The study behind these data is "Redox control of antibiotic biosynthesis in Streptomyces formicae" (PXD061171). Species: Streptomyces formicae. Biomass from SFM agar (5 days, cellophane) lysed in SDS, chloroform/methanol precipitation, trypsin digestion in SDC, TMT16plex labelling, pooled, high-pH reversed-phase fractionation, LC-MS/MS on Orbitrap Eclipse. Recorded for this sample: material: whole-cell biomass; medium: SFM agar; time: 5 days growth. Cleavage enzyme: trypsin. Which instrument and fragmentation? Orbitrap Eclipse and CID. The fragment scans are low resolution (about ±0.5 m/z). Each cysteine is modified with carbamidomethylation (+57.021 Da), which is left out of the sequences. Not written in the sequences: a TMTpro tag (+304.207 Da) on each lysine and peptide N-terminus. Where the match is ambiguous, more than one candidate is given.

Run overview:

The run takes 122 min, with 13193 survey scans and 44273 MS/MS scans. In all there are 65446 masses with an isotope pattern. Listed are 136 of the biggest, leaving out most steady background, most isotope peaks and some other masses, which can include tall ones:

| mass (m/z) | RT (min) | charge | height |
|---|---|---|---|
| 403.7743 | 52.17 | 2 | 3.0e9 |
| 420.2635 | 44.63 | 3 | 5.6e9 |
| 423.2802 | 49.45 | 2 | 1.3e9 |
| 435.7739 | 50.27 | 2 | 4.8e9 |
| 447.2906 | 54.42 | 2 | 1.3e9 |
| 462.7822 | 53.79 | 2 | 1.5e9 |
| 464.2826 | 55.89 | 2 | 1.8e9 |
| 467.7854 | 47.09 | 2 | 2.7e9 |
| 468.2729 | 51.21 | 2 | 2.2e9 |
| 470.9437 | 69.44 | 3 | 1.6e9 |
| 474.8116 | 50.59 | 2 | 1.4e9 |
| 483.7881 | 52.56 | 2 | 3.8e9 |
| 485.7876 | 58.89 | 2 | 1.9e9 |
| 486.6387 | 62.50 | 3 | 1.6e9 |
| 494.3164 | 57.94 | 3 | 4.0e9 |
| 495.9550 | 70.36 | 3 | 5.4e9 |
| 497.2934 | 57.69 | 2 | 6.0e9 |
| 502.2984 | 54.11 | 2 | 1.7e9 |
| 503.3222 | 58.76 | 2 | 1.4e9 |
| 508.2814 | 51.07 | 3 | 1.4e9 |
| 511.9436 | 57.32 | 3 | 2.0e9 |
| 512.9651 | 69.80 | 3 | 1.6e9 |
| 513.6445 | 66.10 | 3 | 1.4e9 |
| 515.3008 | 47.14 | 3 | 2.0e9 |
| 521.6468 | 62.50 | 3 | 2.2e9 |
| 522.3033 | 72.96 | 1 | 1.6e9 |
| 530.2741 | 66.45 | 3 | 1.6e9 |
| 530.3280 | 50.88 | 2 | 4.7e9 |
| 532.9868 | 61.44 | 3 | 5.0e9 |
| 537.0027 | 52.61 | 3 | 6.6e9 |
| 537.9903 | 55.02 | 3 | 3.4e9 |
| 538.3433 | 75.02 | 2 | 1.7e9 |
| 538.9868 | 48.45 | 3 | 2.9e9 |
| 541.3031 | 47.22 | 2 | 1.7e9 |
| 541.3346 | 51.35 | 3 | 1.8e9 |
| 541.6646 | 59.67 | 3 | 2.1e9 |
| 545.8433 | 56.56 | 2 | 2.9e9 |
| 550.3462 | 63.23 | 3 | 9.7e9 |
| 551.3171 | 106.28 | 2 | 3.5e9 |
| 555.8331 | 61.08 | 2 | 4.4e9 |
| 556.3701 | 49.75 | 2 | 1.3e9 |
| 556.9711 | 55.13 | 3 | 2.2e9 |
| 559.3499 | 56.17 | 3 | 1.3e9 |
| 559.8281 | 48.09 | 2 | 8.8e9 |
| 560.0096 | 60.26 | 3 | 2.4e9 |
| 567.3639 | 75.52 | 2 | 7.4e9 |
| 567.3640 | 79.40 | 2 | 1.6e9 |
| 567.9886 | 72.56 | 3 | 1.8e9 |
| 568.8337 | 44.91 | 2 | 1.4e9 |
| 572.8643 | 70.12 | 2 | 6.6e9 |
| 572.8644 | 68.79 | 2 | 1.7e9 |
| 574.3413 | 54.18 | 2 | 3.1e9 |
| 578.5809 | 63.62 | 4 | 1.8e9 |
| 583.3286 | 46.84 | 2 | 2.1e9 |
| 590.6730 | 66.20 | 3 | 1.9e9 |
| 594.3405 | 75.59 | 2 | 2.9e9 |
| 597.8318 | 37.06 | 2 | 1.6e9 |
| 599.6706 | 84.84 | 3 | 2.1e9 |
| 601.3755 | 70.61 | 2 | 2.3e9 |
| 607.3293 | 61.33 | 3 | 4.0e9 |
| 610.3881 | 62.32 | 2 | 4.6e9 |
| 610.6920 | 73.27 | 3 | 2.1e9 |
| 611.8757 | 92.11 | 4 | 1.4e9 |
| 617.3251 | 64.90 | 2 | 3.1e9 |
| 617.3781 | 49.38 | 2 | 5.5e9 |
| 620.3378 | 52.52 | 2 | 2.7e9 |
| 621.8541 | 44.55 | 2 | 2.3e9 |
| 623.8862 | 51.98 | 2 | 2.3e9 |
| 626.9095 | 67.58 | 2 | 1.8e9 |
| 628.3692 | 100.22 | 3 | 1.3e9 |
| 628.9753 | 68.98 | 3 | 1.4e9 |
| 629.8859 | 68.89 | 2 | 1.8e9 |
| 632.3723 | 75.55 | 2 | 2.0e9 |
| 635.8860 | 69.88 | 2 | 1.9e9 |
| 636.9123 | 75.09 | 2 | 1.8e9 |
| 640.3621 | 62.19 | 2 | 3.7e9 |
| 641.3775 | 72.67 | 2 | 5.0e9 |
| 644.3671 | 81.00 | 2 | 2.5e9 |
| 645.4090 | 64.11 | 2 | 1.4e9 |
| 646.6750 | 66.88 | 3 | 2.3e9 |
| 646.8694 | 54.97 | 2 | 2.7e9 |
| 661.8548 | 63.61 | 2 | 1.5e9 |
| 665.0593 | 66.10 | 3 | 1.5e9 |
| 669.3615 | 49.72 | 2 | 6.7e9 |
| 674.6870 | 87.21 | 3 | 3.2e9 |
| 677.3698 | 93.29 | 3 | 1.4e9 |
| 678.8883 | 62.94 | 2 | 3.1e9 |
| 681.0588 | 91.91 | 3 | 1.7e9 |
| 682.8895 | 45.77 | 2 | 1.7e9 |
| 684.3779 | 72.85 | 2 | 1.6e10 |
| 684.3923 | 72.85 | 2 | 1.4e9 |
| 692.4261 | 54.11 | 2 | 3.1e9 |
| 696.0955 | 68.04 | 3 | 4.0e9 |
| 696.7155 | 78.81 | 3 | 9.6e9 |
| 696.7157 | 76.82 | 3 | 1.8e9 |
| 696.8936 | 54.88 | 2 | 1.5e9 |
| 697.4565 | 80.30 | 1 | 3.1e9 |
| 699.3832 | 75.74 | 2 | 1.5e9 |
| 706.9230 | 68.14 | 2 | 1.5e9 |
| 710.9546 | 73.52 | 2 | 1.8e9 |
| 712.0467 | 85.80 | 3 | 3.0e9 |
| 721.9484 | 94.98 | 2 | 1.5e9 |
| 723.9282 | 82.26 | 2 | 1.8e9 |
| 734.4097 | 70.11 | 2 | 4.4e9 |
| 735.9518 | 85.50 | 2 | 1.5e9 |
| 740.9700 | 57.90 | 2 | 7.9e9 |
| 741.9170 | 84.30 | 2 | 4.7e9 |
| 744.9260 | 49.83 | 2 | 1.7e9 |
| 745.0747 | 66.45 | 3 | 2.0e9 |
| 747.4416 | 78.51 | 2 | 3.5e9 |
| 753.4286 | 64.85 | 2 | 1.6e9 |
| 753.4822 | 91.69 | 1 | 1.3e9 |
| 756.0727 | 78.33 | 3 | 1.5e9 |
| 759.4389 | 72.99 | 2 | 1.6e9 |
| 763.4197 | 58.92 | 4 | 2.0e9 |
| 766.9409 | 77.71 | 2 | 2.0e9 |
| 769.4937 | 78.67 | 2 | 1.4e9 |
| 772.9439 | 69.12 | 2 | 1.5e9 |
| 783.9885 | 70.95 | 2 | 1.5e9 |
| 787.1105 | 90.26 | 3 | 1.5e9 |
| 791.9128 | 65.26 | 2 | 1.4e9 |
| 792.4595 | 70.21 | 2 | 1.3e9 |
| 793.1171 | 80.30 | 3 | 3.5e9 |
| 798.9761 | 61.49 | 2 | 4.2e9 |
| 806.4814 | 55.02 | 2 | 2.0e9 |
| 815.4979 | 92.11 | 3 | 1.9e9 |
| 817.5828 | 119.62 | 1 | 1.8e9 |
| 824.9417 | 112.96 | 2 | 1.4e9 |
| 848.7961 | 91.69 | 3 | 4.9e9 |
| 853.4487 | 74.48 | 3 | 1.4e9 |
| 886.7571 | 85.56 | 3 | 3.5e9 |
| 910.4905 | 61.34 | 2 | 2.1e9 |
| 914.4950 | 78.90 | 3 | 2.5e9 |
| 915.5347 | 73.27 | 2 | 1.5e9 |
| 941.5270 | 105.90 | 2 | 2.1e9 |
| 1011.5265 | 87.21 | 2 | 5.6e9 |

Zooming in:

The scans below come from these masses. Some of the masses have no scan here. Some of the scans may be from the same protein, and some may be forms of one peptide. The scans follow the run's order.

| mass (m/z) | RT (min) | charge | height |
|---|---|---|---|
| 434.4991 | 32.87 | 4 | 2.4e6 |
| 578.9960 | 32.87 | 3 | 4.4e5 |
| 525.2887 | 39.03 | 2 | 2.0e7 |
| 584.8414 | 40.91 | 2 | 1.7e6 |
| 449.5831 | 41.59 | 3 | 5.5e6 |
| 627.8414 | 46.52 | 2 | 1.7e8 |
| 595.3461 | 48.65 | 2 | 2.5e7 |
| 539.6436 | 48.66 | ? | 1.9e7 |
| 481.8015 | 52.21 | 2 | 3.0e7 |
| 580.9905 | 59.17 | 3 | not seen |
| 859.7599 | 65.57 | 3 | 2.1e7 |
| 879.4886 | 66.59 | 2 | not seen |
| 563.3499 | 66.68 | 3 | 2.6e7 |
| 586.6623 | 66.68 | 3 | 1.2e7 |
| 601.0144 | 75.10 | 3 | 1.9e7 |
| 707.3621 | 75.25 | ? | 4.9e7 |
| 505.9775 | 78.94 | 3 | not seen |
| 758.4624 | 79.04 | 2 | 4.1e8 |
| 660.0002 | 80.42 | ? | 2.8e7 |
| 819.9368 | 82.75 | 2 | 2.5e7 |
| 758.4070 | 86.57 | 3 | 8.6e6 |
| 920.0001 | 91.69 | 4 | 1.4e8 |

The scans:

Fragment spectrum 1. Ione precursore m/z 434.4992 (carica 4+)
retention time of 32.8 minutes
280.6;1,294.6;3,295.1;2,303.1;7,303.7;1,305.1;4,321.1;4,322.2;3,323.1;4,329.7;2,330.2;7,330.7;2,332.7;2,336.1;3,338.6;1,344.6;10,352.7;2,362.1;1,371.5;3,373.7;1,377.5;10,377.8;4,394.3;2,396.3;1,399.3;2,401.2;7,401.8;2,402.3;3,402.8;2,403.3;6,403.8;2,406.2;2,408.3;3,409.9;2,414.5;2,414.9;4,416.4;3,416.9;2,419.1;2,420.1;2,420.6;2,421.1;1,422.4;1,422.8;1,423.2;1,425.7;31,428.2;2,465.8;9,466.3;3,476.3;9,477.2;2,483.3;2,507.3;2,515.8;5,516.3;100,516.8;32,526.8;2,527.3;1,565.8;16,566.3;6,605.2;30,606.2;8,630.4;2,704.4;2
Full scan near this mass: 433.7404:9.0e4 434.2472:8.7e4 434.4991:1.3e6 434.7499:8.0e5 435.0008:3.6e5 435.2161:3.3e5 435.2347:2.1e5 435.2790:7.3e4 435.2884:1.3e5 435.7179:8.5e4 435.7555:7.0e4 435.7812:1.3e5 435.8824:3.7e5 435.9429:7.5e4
Fragment annotation:
* 465.8 = y5^2
* 516.3 = y6^2 +T
* 344.6 = y6^3
* 565.8 = y7^2 +V
* 476.3 = b2 +GN
* 605.2 = b3 +E
* 704.4 = b4 +V
* 477.2 = b2+i
* 606.2 = b3+i
Best match: GNEVTEHGKR - almost certain
Protein: Probable helicase HelY (KY5_1432c, A0A291Q3V7)

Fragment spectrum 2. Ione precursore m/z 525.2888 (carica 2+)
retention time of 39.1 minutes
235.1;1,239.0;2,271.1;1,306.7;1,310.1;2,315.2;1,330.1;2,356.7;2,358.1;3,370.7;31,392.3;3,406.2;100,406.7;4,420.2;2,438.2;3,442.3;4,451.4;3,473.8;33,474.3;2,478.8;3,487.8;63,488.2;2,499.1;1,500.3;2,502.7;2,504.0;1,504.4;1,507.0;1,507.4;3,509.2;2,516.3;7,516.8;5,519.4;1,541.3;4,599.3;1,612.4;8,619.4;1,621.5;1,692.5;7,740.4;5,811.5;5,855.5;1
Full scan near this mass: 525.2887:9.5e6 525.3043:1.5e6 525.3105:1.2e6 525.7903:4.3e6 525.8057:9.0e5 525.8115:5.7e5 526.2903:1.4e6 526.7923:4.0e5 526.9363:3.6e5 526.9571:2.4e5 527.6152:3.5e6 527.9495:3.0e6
Fragment annotation:
* 239.0 = y2 +YG
* 310.1 = y3 +A
* 438.2 = y4 +Q
* 509.2 = y5 +A
* 442.3 = b1 +H
* 541.3 = b2 +V
* 612.4 = b3 +A
* 740.4 = b4 +Q
* 370.7 = b4^2
* 811.5 = b5 +A
* 406.2 = b5^2
* 487.8 = b6^2 +Y
* 516.3 = parent-H2O^2
Best match: HVAQAYG - almost certain
Protein: Oxidoreductase (KY5_4724, A0A291QDQ1)

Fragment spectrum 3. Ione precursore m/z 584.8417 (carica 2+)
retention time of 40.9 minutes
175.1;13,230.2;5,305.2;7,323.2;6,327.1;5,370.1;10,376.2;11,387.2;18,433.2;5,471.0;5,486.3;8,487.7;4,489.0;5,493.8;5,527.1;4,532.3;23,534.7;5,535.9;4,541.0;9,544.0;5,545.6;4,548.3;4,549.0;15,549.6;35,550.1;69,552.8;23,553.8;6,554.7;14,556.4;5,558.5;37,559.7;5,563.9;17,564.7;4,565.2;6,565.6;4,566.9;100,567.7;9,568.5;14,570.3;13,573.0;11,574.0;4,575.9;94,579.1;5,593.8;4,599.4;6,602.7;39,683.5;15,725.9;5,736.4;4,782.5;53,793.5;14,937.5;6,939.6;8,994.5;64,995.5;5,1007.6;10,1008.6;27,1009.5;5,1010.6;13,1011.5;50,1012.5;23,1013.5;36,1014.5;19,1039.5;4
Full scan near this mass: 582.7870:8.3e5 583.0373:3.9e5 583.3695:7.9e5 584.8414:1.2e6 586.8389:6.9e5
Fragment annotation:
* 175.1 = y1 +R
* 387.2 = y3 +PD
* 486.3 = y4 +V
* 599.4 = y5 +I
* 736.4 = y6 +H
* 793.5 = y7 +G
* 376.2 = b1 +A
* 433.2 = b2 +G
* 570.3 = b3 +H
* 683.5 = b4 +I
* 782.5 = b5 +V
* 994.5 = b7 +PD
* 370.1 = y3-NH3
* 575.9 = parent-H2O^2
* 995.5 = b7+i
Best match: AGHIVPDR - almost certain
Protein: Probable helicase HelY (KY5_1432c, A0A291Q3V7)

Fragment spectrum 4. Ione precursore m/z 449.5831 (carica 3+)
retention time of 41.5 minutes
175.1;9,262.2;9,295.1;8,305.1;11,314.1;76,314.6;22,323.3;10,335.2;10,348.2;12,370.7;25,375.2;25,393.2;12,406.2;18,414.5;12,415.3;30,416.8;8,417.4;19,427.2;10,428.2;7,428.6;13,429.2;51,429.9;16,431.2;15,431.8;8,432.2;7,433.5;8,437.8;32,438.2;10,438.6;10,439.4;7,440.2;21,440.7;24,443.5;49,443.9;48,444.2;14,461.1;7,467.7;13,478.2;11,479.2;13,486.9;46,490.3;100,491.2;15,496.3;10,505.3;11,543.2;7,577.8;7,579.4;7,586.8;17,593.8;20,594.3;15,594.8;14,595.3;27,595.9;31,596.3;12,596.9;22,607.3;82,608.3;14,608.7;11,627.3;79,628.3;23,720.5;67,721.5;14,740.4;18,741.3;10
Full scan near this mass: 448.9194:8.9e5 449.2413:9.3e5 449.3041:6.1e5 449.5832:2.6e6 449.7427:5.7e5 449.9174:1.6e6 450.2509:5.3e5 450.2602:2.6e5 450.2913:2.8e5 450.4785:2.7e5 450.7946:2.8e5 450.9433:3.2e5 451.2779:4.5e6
Fragment annotation:
* 175.1 = y1 +R
* 262.2 = y2 +S
* 375.2 = y3 +L
* 490.3 = y4 +D
* 627.3 = y5 +H
* 314.1 = y5^2
* 740.4 = y6 +L
* 370.7 = y6^2
* 479.2 = b2 +SS
* 607.3 = b3 +Q
* 720.5 = b4 +L
* 429.2 = b5^2 +H
* 486.9 = b6^2 +D
* 543.2 = b7^2 +L
* 586.8 = b8^2 +S
* 577.8 = b8-H2O^2
* 579.4 = a3
* 443.5 = parent-H2O^3
* 491.2 = y4+i
* 608.3 = b3+i
* 628.3 = y5+i
* 721.5 = b4+i
* 741.3 = y6+i
Best match: SSQLHDLSR - almost certain
Protein: Oxidoreductase (KY5_4724, A0A291QDQ1)

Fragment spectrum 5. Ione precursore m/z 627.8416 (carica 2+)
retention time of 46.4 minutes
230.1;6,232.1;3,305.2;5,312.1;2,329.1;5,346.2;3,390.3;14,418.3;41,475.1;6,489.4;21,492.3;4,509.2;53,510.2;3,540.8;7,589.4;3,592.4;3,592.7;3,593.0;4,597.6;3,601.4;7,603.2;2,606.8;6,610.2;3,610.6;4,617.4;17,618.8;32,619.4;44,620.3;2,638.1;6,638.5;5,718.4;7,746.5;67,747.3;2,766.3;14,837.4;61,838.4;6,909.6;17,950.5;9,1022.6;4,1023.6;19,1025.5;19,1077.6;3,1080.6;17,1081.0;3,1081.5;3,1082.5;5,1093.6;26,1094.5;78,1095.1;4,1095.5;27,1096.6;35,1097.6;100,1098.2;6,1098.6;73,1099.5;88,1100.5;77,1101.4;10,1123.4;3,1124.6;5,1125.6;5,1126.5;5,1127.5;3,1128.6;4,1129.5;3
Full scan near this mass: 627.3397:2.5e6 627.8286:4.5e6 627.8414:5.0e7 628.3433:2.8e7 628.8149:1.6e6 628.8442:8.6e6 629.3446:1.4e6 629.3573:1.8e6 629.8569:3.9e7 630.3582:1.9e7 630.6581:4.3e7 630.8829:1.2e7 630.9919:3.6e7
Fragment annotation:
* 232.1 = y2 +GR
* 346.2 = y3 +N
* 509.2 = y4 +Y
* 638.5 = y5 +E
* 766.3 = y6 +Q
* 837.4 = y7 +A
* 418.3 = b1 +L
* 489.4 = b2 +A
* 617.4 = b3 +Q
* 746.5 = b4 +E
* 909.6 = b5 +Y
* 1023.6 = b6 +N
* 1080.6 = b7 +G
* 329.1 = y3-NH3
* 492.3 = y4-NH3
* 390.3 = a1
* 589.4 = a3
* 718.4 = a4
* 618.8 = parent-H2O^2
* 510.2 = y4+i
* 747.3 = b4+i
* 838.4 = y7+i
Best match: LAQEYNGR - almost certain
Protein: Thioredoxin domain-containing protein EC-YbbN (KY5_5545, A0A291QGI2)

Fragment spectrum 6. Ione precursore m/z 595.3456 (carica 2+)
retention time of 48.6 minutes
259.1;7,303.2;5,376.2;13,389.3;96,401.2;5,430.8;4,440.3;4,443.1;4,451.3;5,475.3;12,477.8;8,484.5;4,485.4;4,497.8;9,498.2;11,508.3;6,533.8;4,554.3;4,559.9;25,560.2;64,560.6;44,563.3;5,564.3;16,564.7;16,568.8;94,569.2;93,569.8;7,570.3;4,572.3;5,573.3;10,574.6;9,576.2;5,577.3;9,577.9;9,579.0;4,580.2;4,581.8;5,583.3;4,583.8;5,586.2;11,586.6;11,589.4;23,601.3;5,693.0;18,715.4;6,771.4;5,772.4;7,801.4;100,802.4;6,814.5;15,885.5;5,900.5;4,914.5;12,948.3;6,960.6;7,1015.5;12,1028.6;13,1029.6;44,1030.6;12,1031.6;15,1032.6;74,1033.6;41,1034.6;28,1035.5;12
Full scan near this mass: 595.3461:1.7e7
Fragment annotation:
* 389.3 = y3 +LTR
* 601.3 = y5 +PD
* 715.4 = y6 +N
* 814.5 = y7 +V
* 376.2 = b1 +A
* 475.3 = b2 +V
* 589.4 = b3 +N
* 801.4 = b5 +PD
* 914.5 = b6 +L
* 1015.5 = b7 +T
* 259.1 = y2-NH3
* 583.3 = y5-H2O
* 572.3 = b3-NH3
* 586.6 = parent-H2O^2
* 802.4 = b5+i
Best match: AVNPDLTR - almost certain
Protein: Probable helicase HelY (KY5_1432c, A0A291Q3V7)

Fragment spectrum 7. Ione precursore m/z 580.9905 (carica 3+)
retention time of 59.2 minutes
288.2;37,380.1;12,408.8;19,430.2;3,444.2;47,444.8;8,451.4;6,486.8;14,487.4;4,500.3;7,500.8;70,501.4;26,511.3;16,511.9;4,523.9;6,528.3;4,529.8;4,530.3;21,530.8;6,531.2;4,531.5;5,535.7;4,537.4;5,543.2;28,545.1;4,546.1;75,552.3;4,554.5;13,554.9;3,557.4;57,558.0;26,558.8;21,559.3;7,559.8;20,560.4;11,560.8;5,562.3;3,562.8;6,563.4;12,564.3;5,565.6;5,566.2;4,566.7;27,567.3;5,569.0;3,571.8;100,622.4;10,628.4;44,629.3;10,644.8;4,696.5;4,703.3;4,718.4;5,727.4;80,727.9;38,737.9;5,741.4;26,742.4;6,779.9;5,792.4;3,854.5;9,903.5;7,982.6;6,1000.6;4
Fragment annotation:
* 288.2 = y2 +IR
* 628.4 = y6
* 854.5 = y8 +LL
* 560.4 = y11^2 +HGA
* 622.4 = b3 +STE
* 380.1 = b4^2 +H
* 408.8 = b5^2 +G
* 444.2 = b6^2 +A
* 1000.6 = b7 +L
* 500.8 = b7^2
* 557.4 = b8^2 +L
* 727.4 = b12^2
* 741.4 = y7 or b4-H2O
* 629.3 = y6+i
Best match: STEHGALLGPADIR - almost certain
Protein: Ribosomal RNA small subunit methyltransferase A (rsmA, A0A291Q9X8)

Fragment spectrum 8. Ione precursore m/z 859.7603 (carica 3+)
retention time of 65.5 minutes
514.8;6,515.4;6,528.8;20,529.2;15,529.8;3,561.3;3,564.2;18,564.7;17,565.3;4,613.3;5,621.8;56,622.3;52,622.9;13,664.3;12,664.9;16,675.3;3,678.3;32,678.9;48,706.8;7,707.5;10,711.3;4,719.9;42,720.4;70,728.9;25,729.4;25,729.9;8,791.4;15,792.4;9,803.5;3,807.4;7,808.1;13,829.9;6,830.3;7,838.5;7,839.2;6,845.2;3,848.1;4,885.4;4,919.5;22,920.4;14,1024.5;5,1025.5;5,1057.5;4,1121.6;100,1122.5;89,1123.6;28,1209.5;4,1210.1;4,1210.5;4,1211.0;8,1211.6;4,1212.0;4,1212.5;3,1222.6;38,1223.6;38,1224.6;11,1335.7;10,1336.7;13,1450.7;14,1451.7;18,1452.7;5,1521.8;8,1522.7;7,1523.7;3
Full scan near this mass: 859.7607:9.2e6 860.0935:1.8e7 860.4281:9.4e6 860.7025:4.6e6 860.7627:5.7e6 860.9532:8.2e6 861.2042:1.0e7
Fragment annotation:
* 675.3 = y6
* 838.5 = y7 +Y
* 1024.5 = y9 +GE
* 1121.6 = y10 +P
* 561.3 = y10^2
* 1222.6 = y11 +T
* 1335.7 = y12 +I
* 1450.7 = y13 +D
* 1521.8 = y14 +A
* 829.9 = y15^2 +H
* 791.4 = b4
* 919.5 = b5 +Q
* 528.8 = b6^2 +H
* 564.2 = b7^2 +A
* 621.8 = b8^2 +D
* 678.3 = b9^2 +I
* 728.9 = b10^2 +T
* 719.9 = b10-H2O^2
* 1057.5 = b16-H2O^2
* 792.4 = b4+i
* 920.4 = b5+i
* 1122.5 = y10+i
* 1522.7 = y14+i
Best match: WNGEQHADITPGEYTQLTGR - almost certain
Protein: Probable helicase HelY (KY5_1432c, A0A291Q3V7)

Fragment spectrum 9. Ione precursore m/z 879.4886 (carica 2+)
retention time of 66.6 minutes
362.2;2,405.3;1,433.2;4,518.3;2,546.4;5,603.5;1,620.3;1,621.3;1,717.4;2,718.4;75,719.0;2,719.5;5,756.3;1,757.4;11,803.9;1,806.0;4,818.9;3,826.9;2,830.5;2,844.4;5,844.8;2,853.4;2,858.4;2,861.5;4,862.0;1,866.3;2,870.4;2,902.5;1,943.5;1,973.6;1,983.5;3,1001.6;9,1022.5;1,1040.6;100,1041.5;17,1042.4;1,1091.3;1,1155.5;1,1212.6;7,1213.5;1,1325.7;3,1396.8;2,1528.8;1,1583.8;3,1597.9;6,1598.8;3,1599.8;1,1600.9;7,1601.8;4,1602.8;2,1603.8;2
Fragment annotation:
* 757.4 = y7
* 1040.6 = y10 +PSV
* 1212.6 = y12 +GD
* 1325.7 = y13 +I
* 362.2 = b1 +G
* 433.2 = b2 +A
* 546.4 = b3 +I
* 718.4 = b5 +GD
* 902.5 = b7 +PS
* 1001.6 = b8 +V
* 1583.8 = b14
* 983.5 = b8-H2O
* 405.3 = a2
* 870.4 = parent-H2O^2
* 1041.5 = y10+i
* 1213.5 = y12+i
Best match: GAIGDPSVPSGVLER - almost certain
Protein: 3-isopropylmalate dehydrogenase (leuB, A0A291QGM3)

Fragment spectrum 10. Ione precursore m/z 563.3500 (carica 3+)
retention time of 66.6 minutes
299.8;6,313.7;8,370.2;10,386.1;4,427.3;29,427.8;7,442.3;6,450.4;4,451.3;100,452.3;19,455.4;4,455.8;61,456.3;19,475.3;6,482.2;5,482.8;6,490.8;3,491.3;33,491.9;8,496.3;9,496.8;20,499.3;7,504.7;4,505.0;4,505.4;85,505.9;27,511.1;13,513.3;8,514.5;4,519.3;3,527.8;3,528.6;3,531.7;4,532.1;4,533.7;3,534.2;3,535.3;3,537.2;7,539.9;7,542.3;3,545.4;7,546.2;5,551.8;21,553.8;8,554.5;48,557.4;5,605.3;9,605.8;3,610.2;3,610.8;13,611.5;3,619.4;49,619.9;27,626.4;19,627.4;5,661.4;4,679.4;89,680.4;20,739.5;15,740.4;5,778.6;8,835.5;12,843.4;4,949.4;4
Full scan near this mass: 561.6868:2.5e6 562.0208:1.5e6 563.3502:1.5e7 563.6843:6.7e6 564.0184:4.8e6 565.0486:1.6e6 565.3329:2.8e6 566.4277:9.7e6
Fragment annotation:
* 451.3 = y1 +K
* 679.4 = y3 +DI
* 778.6 = y4 +V
* 835.5 = y5 +G
* 475.3 = y6^2 +N
* 442.3 = b1 +H
* 513.3 = b2 +A
* 626.4 = b3 +I
* 739.5 = b4 +L
* 370.2 = b4^2
* 427.3 = b5^2 +N
* 455.8 = b6^2 +G
* 505.4 = b7^2 +V
* 619.4 = b9^2 +DI
* 661.4 = y3-H2O
* 496.3 = b7-H2O^2 or b2-NH3
* 610.8 = b9-NH3^2 or b9-H2O^2
* 452.3 = y1+i
* 514.5 = b2+i
* 627.4 = b3+i
* 680.4 = y3+i
* 740.4 = b4+i
Best match: HAILNGVDIK - almost certain
Protein: ABC transporter domain-containing protein (KY5_0611c, A0A291Q1P4)

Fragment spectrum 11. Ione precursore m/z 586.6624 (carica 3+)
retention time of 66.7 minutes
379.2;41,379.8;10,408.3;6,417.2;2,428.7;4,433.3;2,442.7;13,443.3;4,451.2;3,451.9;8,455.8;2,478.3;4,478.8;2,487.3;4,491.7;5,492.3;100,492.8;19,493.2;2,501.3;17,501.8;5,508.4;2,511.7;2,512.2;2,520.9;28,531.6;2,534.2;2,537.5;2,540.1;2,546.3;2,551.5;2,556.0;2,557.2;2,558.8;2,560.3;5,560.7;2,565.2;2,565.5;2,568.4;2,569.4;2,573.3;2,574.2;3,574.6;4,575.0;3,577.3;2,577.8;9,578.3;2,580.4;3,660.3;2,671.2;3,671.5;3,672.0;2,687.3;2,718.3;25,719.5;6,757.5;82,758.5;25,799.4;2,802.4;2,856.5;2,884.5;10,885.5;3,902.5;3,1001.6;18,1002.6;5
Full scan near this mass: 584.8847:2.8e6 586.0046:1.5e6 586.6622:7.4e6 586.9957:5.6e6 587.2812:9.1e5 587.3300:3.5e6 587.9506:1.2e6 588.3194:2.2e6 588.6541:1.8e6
Same neutral mass as scan 9, at another charge and at about the same time. Recurring here: scan 9's b3, b5, b7, b8 and y7.
Fragment annotation:
* 417.2 = y3 +LER
* 573.3 = y5 +GV
* 660.3 = y6 +S
* 757.5 = y7 +P
* 379.2 = y7^2
* 856.5 = y8 +V
* 520.9 = y10^2 +PS
* 546.3 = b3 +GAI
* 718.3 = b5 +GD
* 902.5 = b7 +PS
* 1001.6 = b8 +V
* 501.3 = b8^2
* 884.5 = b7-H2O
* 442.7 = b7-H2O^2
* 492.3 = b8-H2O^2
* 719.5 = b5+i
* 758.5 = y7+i
* 885.5 = b7-H2O+i
* 1002.6 = b8+i
Best match: GAIGDPSVPSGVLER - almost certain
Protein: 3-isopropylmalate dehydrogenase (leuB, A0A291QGM3)

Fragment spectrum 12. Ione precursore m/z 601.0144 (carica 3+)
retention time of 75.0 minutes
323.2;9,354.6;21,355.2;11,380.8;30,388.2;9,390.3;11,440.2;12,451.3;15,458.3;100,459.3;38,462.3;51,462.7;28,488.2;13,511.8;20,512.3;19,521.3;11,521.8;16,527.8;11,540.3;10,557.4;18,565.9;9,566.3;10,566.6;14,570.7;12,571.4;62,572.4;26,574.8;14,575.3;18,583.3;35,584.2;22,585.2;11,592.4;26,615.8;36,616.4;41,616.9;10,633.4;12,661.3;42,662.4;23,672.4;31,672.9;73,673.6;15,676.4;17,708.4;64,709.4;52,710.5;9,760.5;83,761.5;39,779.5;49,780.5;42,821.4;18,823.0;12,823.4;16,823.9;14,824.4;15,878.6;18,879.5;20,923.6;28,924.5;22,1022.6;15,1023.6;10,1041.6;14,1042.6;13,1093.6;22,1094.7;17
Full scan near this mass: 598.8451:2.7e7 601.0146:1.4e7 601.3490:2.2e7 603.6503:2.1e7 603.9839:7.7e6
Fragment annotation:
* 458.3 = y4
* 571.4 = y5 +L
* 708.4 = y6 +H
* 779.5 = y7 +A
* 390.3 = y7^2
* 878.6 = y8 +V
* 1041.6 = y9 +Y
* 521.3 = y9^2
* 661.3 = b4
* 760.5 = b5 +V
* 923.6 = b6 +Y
* 1022.6 = b7 +V
* 511.8 = b7^2
* 1093.6 = b8 +A
* 615.8 = b9^2 +H
* 672.4 = b10^2 +L
* 633.4 = a4
* 440.2 = y4-H2O or y8^2
* 459.3 = y4+i
* 662.4 = b4+i
* 761.5 = b5+i
* 1023.6 = b7+i
* 1094.7 = b8+i
Best match: GEVAVYVAHLPSVR - almost certain
Protein: Putative membrane protein (KY5_2251c, A0A291Q6C3)

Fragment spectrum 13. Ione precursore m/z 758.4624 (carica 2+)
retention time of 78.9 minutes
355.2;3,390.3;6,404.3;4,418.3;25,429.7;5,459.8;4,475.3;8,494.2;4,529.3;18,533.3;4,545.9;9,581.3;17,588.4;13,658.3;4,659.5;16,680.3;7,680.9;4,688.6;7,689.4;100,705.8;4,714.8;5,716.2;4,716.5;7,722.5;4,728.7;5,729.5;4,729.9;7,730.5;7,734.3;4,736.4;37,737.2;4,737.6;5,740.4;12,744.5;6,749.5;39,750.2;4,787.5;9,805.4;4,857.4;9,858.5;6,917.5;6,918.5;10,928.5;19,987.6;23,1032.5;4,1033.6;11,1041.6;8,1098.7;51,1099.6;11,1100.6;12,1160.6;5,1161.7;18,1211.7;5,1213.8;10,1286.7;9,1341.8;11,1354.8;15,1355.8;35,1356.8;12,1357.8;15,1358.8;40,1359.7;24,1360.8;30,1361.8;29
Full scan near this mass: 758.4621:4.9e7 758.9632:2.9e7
Fragment annotation:
* 529.3 = y4
* 658.3 = y5 +E
* 857.4 = y7 +QA
* 928.5 = y8 +A
* 1041.6 = y9 +L
* 1098.7 = y10 +G
* 418.3 = b1 +L
* 475.3 = b2 +G
* 588.4 = b3 +L
* 659.5 = b4 +A
* 787.5 = b5 +Q
* 987.6 = b7 +AE
* 1100.6 = b8 +L
* 1213.8 = b9 +L
* 1341.8 = b10 +Q
* 390.3 = a1
* 749.5 = parent-H2O^2
* 1099.6 = y10+i
Best match: LGLAQAELLQR - almost certain
Protein: Thioredoxin domain-containing protein EC-YbbN (KY5_5545, A0A291QGI2)

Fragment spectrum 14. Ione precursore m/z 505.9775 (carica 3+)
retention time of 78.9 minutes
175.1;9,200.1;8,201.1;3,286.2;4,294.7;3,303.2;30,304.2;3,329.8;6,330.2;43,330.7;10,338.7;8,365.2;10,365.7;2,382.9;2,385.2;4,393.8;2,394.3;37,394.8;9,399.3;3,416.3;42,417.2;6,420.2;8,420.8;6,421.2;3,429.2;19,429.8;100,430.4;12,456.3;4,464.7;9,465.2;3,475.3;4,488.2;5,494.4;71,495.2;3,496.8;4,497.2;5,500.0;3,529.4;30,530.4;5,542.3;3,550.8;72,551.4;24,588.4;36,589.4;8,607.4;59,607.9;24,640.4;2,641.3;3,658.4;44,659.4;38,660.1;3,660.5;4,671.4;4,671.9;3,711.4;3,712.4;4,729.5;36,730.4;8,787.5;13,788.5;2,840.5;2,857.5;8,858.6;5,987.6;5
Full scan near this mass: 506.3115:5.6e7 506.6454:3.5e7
Same neutral mass as scan 13, at another charge and at about the same time. The peaks in common include scan 13's b2, b3, b5, b7, y4, y5 and y7.
Fragment annotation:
* 175.1 = y1 +R
* 303.2 = y2 +Q
* 416.3 = y3 +L
* 529.4 = y4 +L
* 658.4 = y5 +E
* 329.8 = y5^2
* 729.5 = y6 +A
* 365.2 = y6^2
* 857.5 = y7 +Q
* 429.2 = y7^2
* 464.7 = y8^2 +A
* 475.3 = b2 +LG
* 588.4 = b3 +L
* 787.5 = b5 +AQ
* 394.3 = b5^2
* 987.6 = b7 +AE
* 494.4 = b7^2
* 550.8 = b8^2 +L
* 607.4 = b9^2 +L
* 671.4 = b10^2 +Q
* 286.2 = y2-NH3
* 640.4 = y5-H2O
* 711.4 = y6-H2O
* 712.4 = y6-NH3
* 417.2 = y3+i
* 530.4 = y4+i
* 589.4 = b3+i
* 730.4 = y6+i
* 788.5 = b5+i
Best match: LGLAQAELLQR - almost certain
Protein: Thioredoxin domain-containing protein EC-YbbN (KY5_5545, A0A291QGI2)

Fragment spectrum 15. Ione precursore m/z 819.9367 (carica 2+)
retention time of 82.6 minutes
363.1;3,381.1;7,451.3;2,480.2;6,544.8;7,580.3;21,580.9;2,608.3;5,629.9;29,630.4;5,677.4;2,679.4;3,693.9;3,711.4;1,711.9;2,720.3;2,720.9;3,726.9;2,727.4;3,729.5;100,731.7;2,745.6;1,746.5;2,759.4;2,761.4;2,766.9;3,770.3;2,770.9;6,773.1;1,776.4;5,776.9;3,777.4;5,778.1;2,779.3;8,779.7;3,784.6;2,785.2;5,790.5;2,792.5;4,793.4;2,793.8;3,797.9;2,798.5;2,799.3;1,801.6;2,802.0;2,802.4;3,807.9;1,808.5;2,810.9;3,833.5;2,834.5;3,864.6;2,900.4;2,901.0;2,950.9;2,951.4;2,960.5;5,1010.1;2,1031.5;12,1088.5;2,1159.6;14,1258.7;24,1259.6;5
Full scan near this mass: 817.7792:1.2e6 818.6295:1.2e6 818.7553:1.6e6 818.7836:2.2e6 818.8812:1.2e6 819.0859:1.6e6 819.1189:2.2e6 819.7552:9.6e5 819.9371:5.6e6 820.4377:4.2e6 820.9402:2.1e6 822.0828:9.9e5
Fragment annotation:
* 381.1 = y3 +QAY
* 480.2 = y4 +V
* 608.3 = y6 +GA
* 679.4 = y7 +A
* 792.5 = y8 +L
* 960.5 = b7
* 1031.5 = b8 +A
* 1159.6 = b10 +GA
* 1258.7 = b11 +V
* 363.1 = y3-H2O
* 810.9 = parent-H2O^2
* 1259.6 = b11+i
Best match: ALDAGDLAGAVQAY - highly likely
Protein: Thioredoxin domain-containing protein EC-YbbN (KY5_5545, A0A291QGI2)

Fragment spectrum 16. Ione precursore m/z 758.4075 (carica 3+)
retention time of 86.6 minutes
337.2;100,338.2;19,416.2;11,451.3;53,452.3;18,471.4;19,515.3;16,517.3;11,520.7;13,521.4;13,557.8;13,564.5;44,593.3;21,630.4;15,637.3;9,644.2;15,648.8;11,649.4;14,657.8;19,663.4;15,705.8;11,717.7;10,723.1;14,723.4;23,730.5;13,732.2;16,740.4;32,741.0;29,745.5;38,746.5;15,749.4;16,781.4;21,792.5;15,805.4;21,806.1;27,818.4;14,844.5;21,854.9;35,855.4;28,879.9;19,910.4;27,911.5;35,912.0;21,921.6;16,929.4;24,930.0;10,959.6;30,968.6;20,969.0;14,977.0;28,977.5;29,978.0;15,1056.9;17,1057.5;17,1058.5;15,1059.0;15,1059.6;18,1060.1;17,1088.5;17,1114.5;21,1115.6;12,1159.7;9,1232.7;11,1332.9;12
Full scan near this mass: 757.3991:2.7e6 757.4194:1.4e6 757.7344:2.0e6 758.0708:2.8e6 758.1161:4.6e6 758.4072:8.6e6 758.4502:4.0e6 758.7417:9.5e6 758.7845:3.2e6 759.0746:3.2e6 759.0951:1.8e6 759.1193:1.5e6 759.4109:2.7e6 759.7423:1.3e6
Fragment annotation:
* 416.2 = y3 +LQR
* 515.3 = y4 +V
* 644.2 = y5 +E
* 781.4 = y6 +H
* 910.4 = y7 +E
* 1057.5 = y8 +F
* 1114.5 = y9 +G
* 557.8 = y9^2
* 593.3 = y10^2 +A
* 657.8 = y11^2 +E
* 517.3 = b2 +LV
* 630.4 = b3 +I
* 745.5 = b4 +D
* 844.5 = b5 +V
* 959.6 = b6 +D
* 1088.5 = b7 +E
* 1159.7 = b8 +A
* 879.9 = b13^2
* 929.4 = b14^2 +V
* 977.0 = b15-H2O^2
* 746.5 = b4+i
* 1115.6 = y9+i
Best match: LVIDVDEAGFEHEVLQR - almost certain
Protein: Thioredoxin domain-containing protein EC-YbbN (KY5_5545, A0A291QGI2)

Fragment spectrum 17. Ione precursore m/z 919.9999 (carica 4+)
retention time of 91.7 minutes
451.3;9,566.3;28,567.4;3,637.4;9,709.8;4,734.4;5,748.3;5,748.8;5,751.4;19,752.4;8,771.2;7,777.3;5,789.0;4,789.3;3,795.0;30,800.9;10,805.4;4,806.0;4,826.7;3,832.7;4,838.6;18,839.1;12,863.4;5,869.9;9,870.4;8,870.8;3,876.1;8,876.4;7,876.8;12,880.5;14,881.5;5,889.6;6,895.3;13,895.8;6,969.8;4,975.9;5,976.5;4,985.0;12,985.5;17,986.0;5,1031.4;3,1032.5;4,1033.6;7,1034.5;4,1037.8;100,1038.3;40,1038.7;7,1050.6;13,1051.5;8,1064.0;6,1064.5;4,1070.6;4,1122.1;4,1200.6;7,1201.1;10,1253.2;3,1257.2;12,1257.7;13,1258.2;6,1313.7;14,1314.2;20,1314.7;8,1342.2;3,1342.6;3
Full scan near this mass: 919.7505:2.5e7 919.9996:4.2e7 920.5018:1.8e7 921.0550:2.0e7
Fragment annotation:
* 451.3 = y1 +K
* 566.3 = y2 +D
* 637.4 = y3 +A
* 751.4 = y4 +N
* 880.5 = y5 +E
* 1050.6 = y7 +GL
* 805.4 = b9^2
* 869.9 = b10^2 +E
* 985.5 = b12^2 +TE
* 1064.0 = b14^2 +GT
* 1201.1 = b17^2 +DSA
* 1257.7 = b18^2 +L
* 1314.2 = b19^2 +I
* 1342.2 = b20^2 +G
* 734.4 = y4-NH3
* 863.4 = y5-NH3
* 976.5 = y6-NH3
* 1032.5 = y7-H2O
* 1033.6 = y7-NH3
* 567.4 = y2+i
* 752.4 = y4+i
* 881.5 = y5+i
* 1034.5 = y7-NH3+i
* 1051.5 = y7+i
Best match: VDPVVDTFKETEGTDSALIGLENADK with an M+1 precursor - almost certain
Protein: Putative ABC transporter, periplasmic iron-siderophore binding protein (KY5_7488c, A0A291QLW3)

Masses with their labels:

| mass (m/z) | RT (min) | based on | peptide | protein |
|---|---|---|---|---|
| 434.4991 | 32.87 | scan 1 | GNEVTEHGKR | Probable helicase HelY (A0A291Q3V7) |
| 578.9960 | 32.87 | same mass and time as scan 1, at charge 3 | GNEVTEHGKR | Probable helicase HelY (A0A291Q3V7) |
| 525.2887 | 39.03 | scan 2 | HVAQAYG | Oxidoreductase (A0A291QDQ1) |
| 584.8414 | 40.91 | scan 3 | AGHIVPDR | Probable helicase HelY (A0A291Q3V7) |
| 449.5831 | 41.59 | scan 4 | SSQLHDLSR | Oxidoreductase (A0A291QDQ1) |
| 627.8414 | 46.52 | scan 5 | LAQEYNGR | Thioredoxin domain-containing protein EC-YbbN (A0A291QGI2) |
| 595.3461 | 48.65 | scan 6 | AVNPDLTR | Probable helicase HelY (A0A291Q3V7) |
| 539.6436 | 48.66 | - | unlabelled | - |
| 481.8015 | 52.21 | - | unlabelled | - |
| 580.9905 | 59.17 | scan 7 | STEHGALLGPADIR | rsmA |
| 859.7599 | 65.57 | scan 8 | WNGEQHADITPGEYTQLTGR | Probable helicase HelY (A0A291Q3V7) |
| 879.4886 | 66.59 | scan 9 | GAIGDPSVPSGVLER | leuB |
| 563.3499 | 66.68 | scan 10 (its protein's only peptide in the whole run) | HAILNGVDIK | ABC transporter domain-containing protein (A0A291Q1P4) (rests on one peptide) |
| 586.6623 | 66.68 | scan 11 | GAIGDPSVPSGVLER | leuB |
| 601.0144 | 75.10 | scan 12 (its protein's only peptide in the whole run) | GEVAVYVAHLPSVR | Putative membrane protein (A0A291Q6C3) (rests on one peptide) |
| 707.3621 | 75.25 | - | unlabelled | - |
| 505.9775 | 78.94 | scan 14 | LGLAQAELLQR | Thioredoxin domain-containing protein EC-YbbN (A0A291QGI2) |
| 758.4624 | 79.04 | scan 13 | LGLAQAELLQR | Thioredoxin domain-containing protein EC-YbbN (A0A291QGI2) |
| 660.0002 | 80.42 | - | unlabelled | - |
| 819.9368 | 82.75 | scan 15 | ALDAGDLAGAVQAY | Thioredoxin domain-containing protein EC-YbbN (A0A291QGI2) |
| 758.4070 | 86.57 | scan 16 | LVIDVDEAGFEHEVLQR | Thioredoxin domain-containing protein EC-YbbN (A0A291QGI2) |
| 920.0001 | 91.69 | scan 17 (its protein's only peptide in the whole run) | VDPVVDTFKETEGTDSALIGLENADK with an M+1 precursor | Putative ABC transporter, periplasmic iron-siderophore binding protein (A0A291QLW3) (rests on one peptide) |

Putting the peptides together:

- Scans 1, 3, 6 and 8: 4 peptides of Probable helicase HelY (KY5_1432c, A0A291Q3V7). These scans cover residues 236-243, 416-435, 670-677 and 759-768 of its 936 residues.
- Scans 2 and 4: 2 peptides of Oxidoreductase (KY5_4724, A0A291QDQ1). These scans cover residues 169-177 and 394-400 of its 400 residues.
- Scans 5, 13, 14, 15 and 16: 4 peptides of Thioredoxin domain-containing protein EC-YbbN (KY5_5545, A0A291QGI2). These scans cover residues 50-66, 94-101, 200-213 and 228-238 of its 326 residues.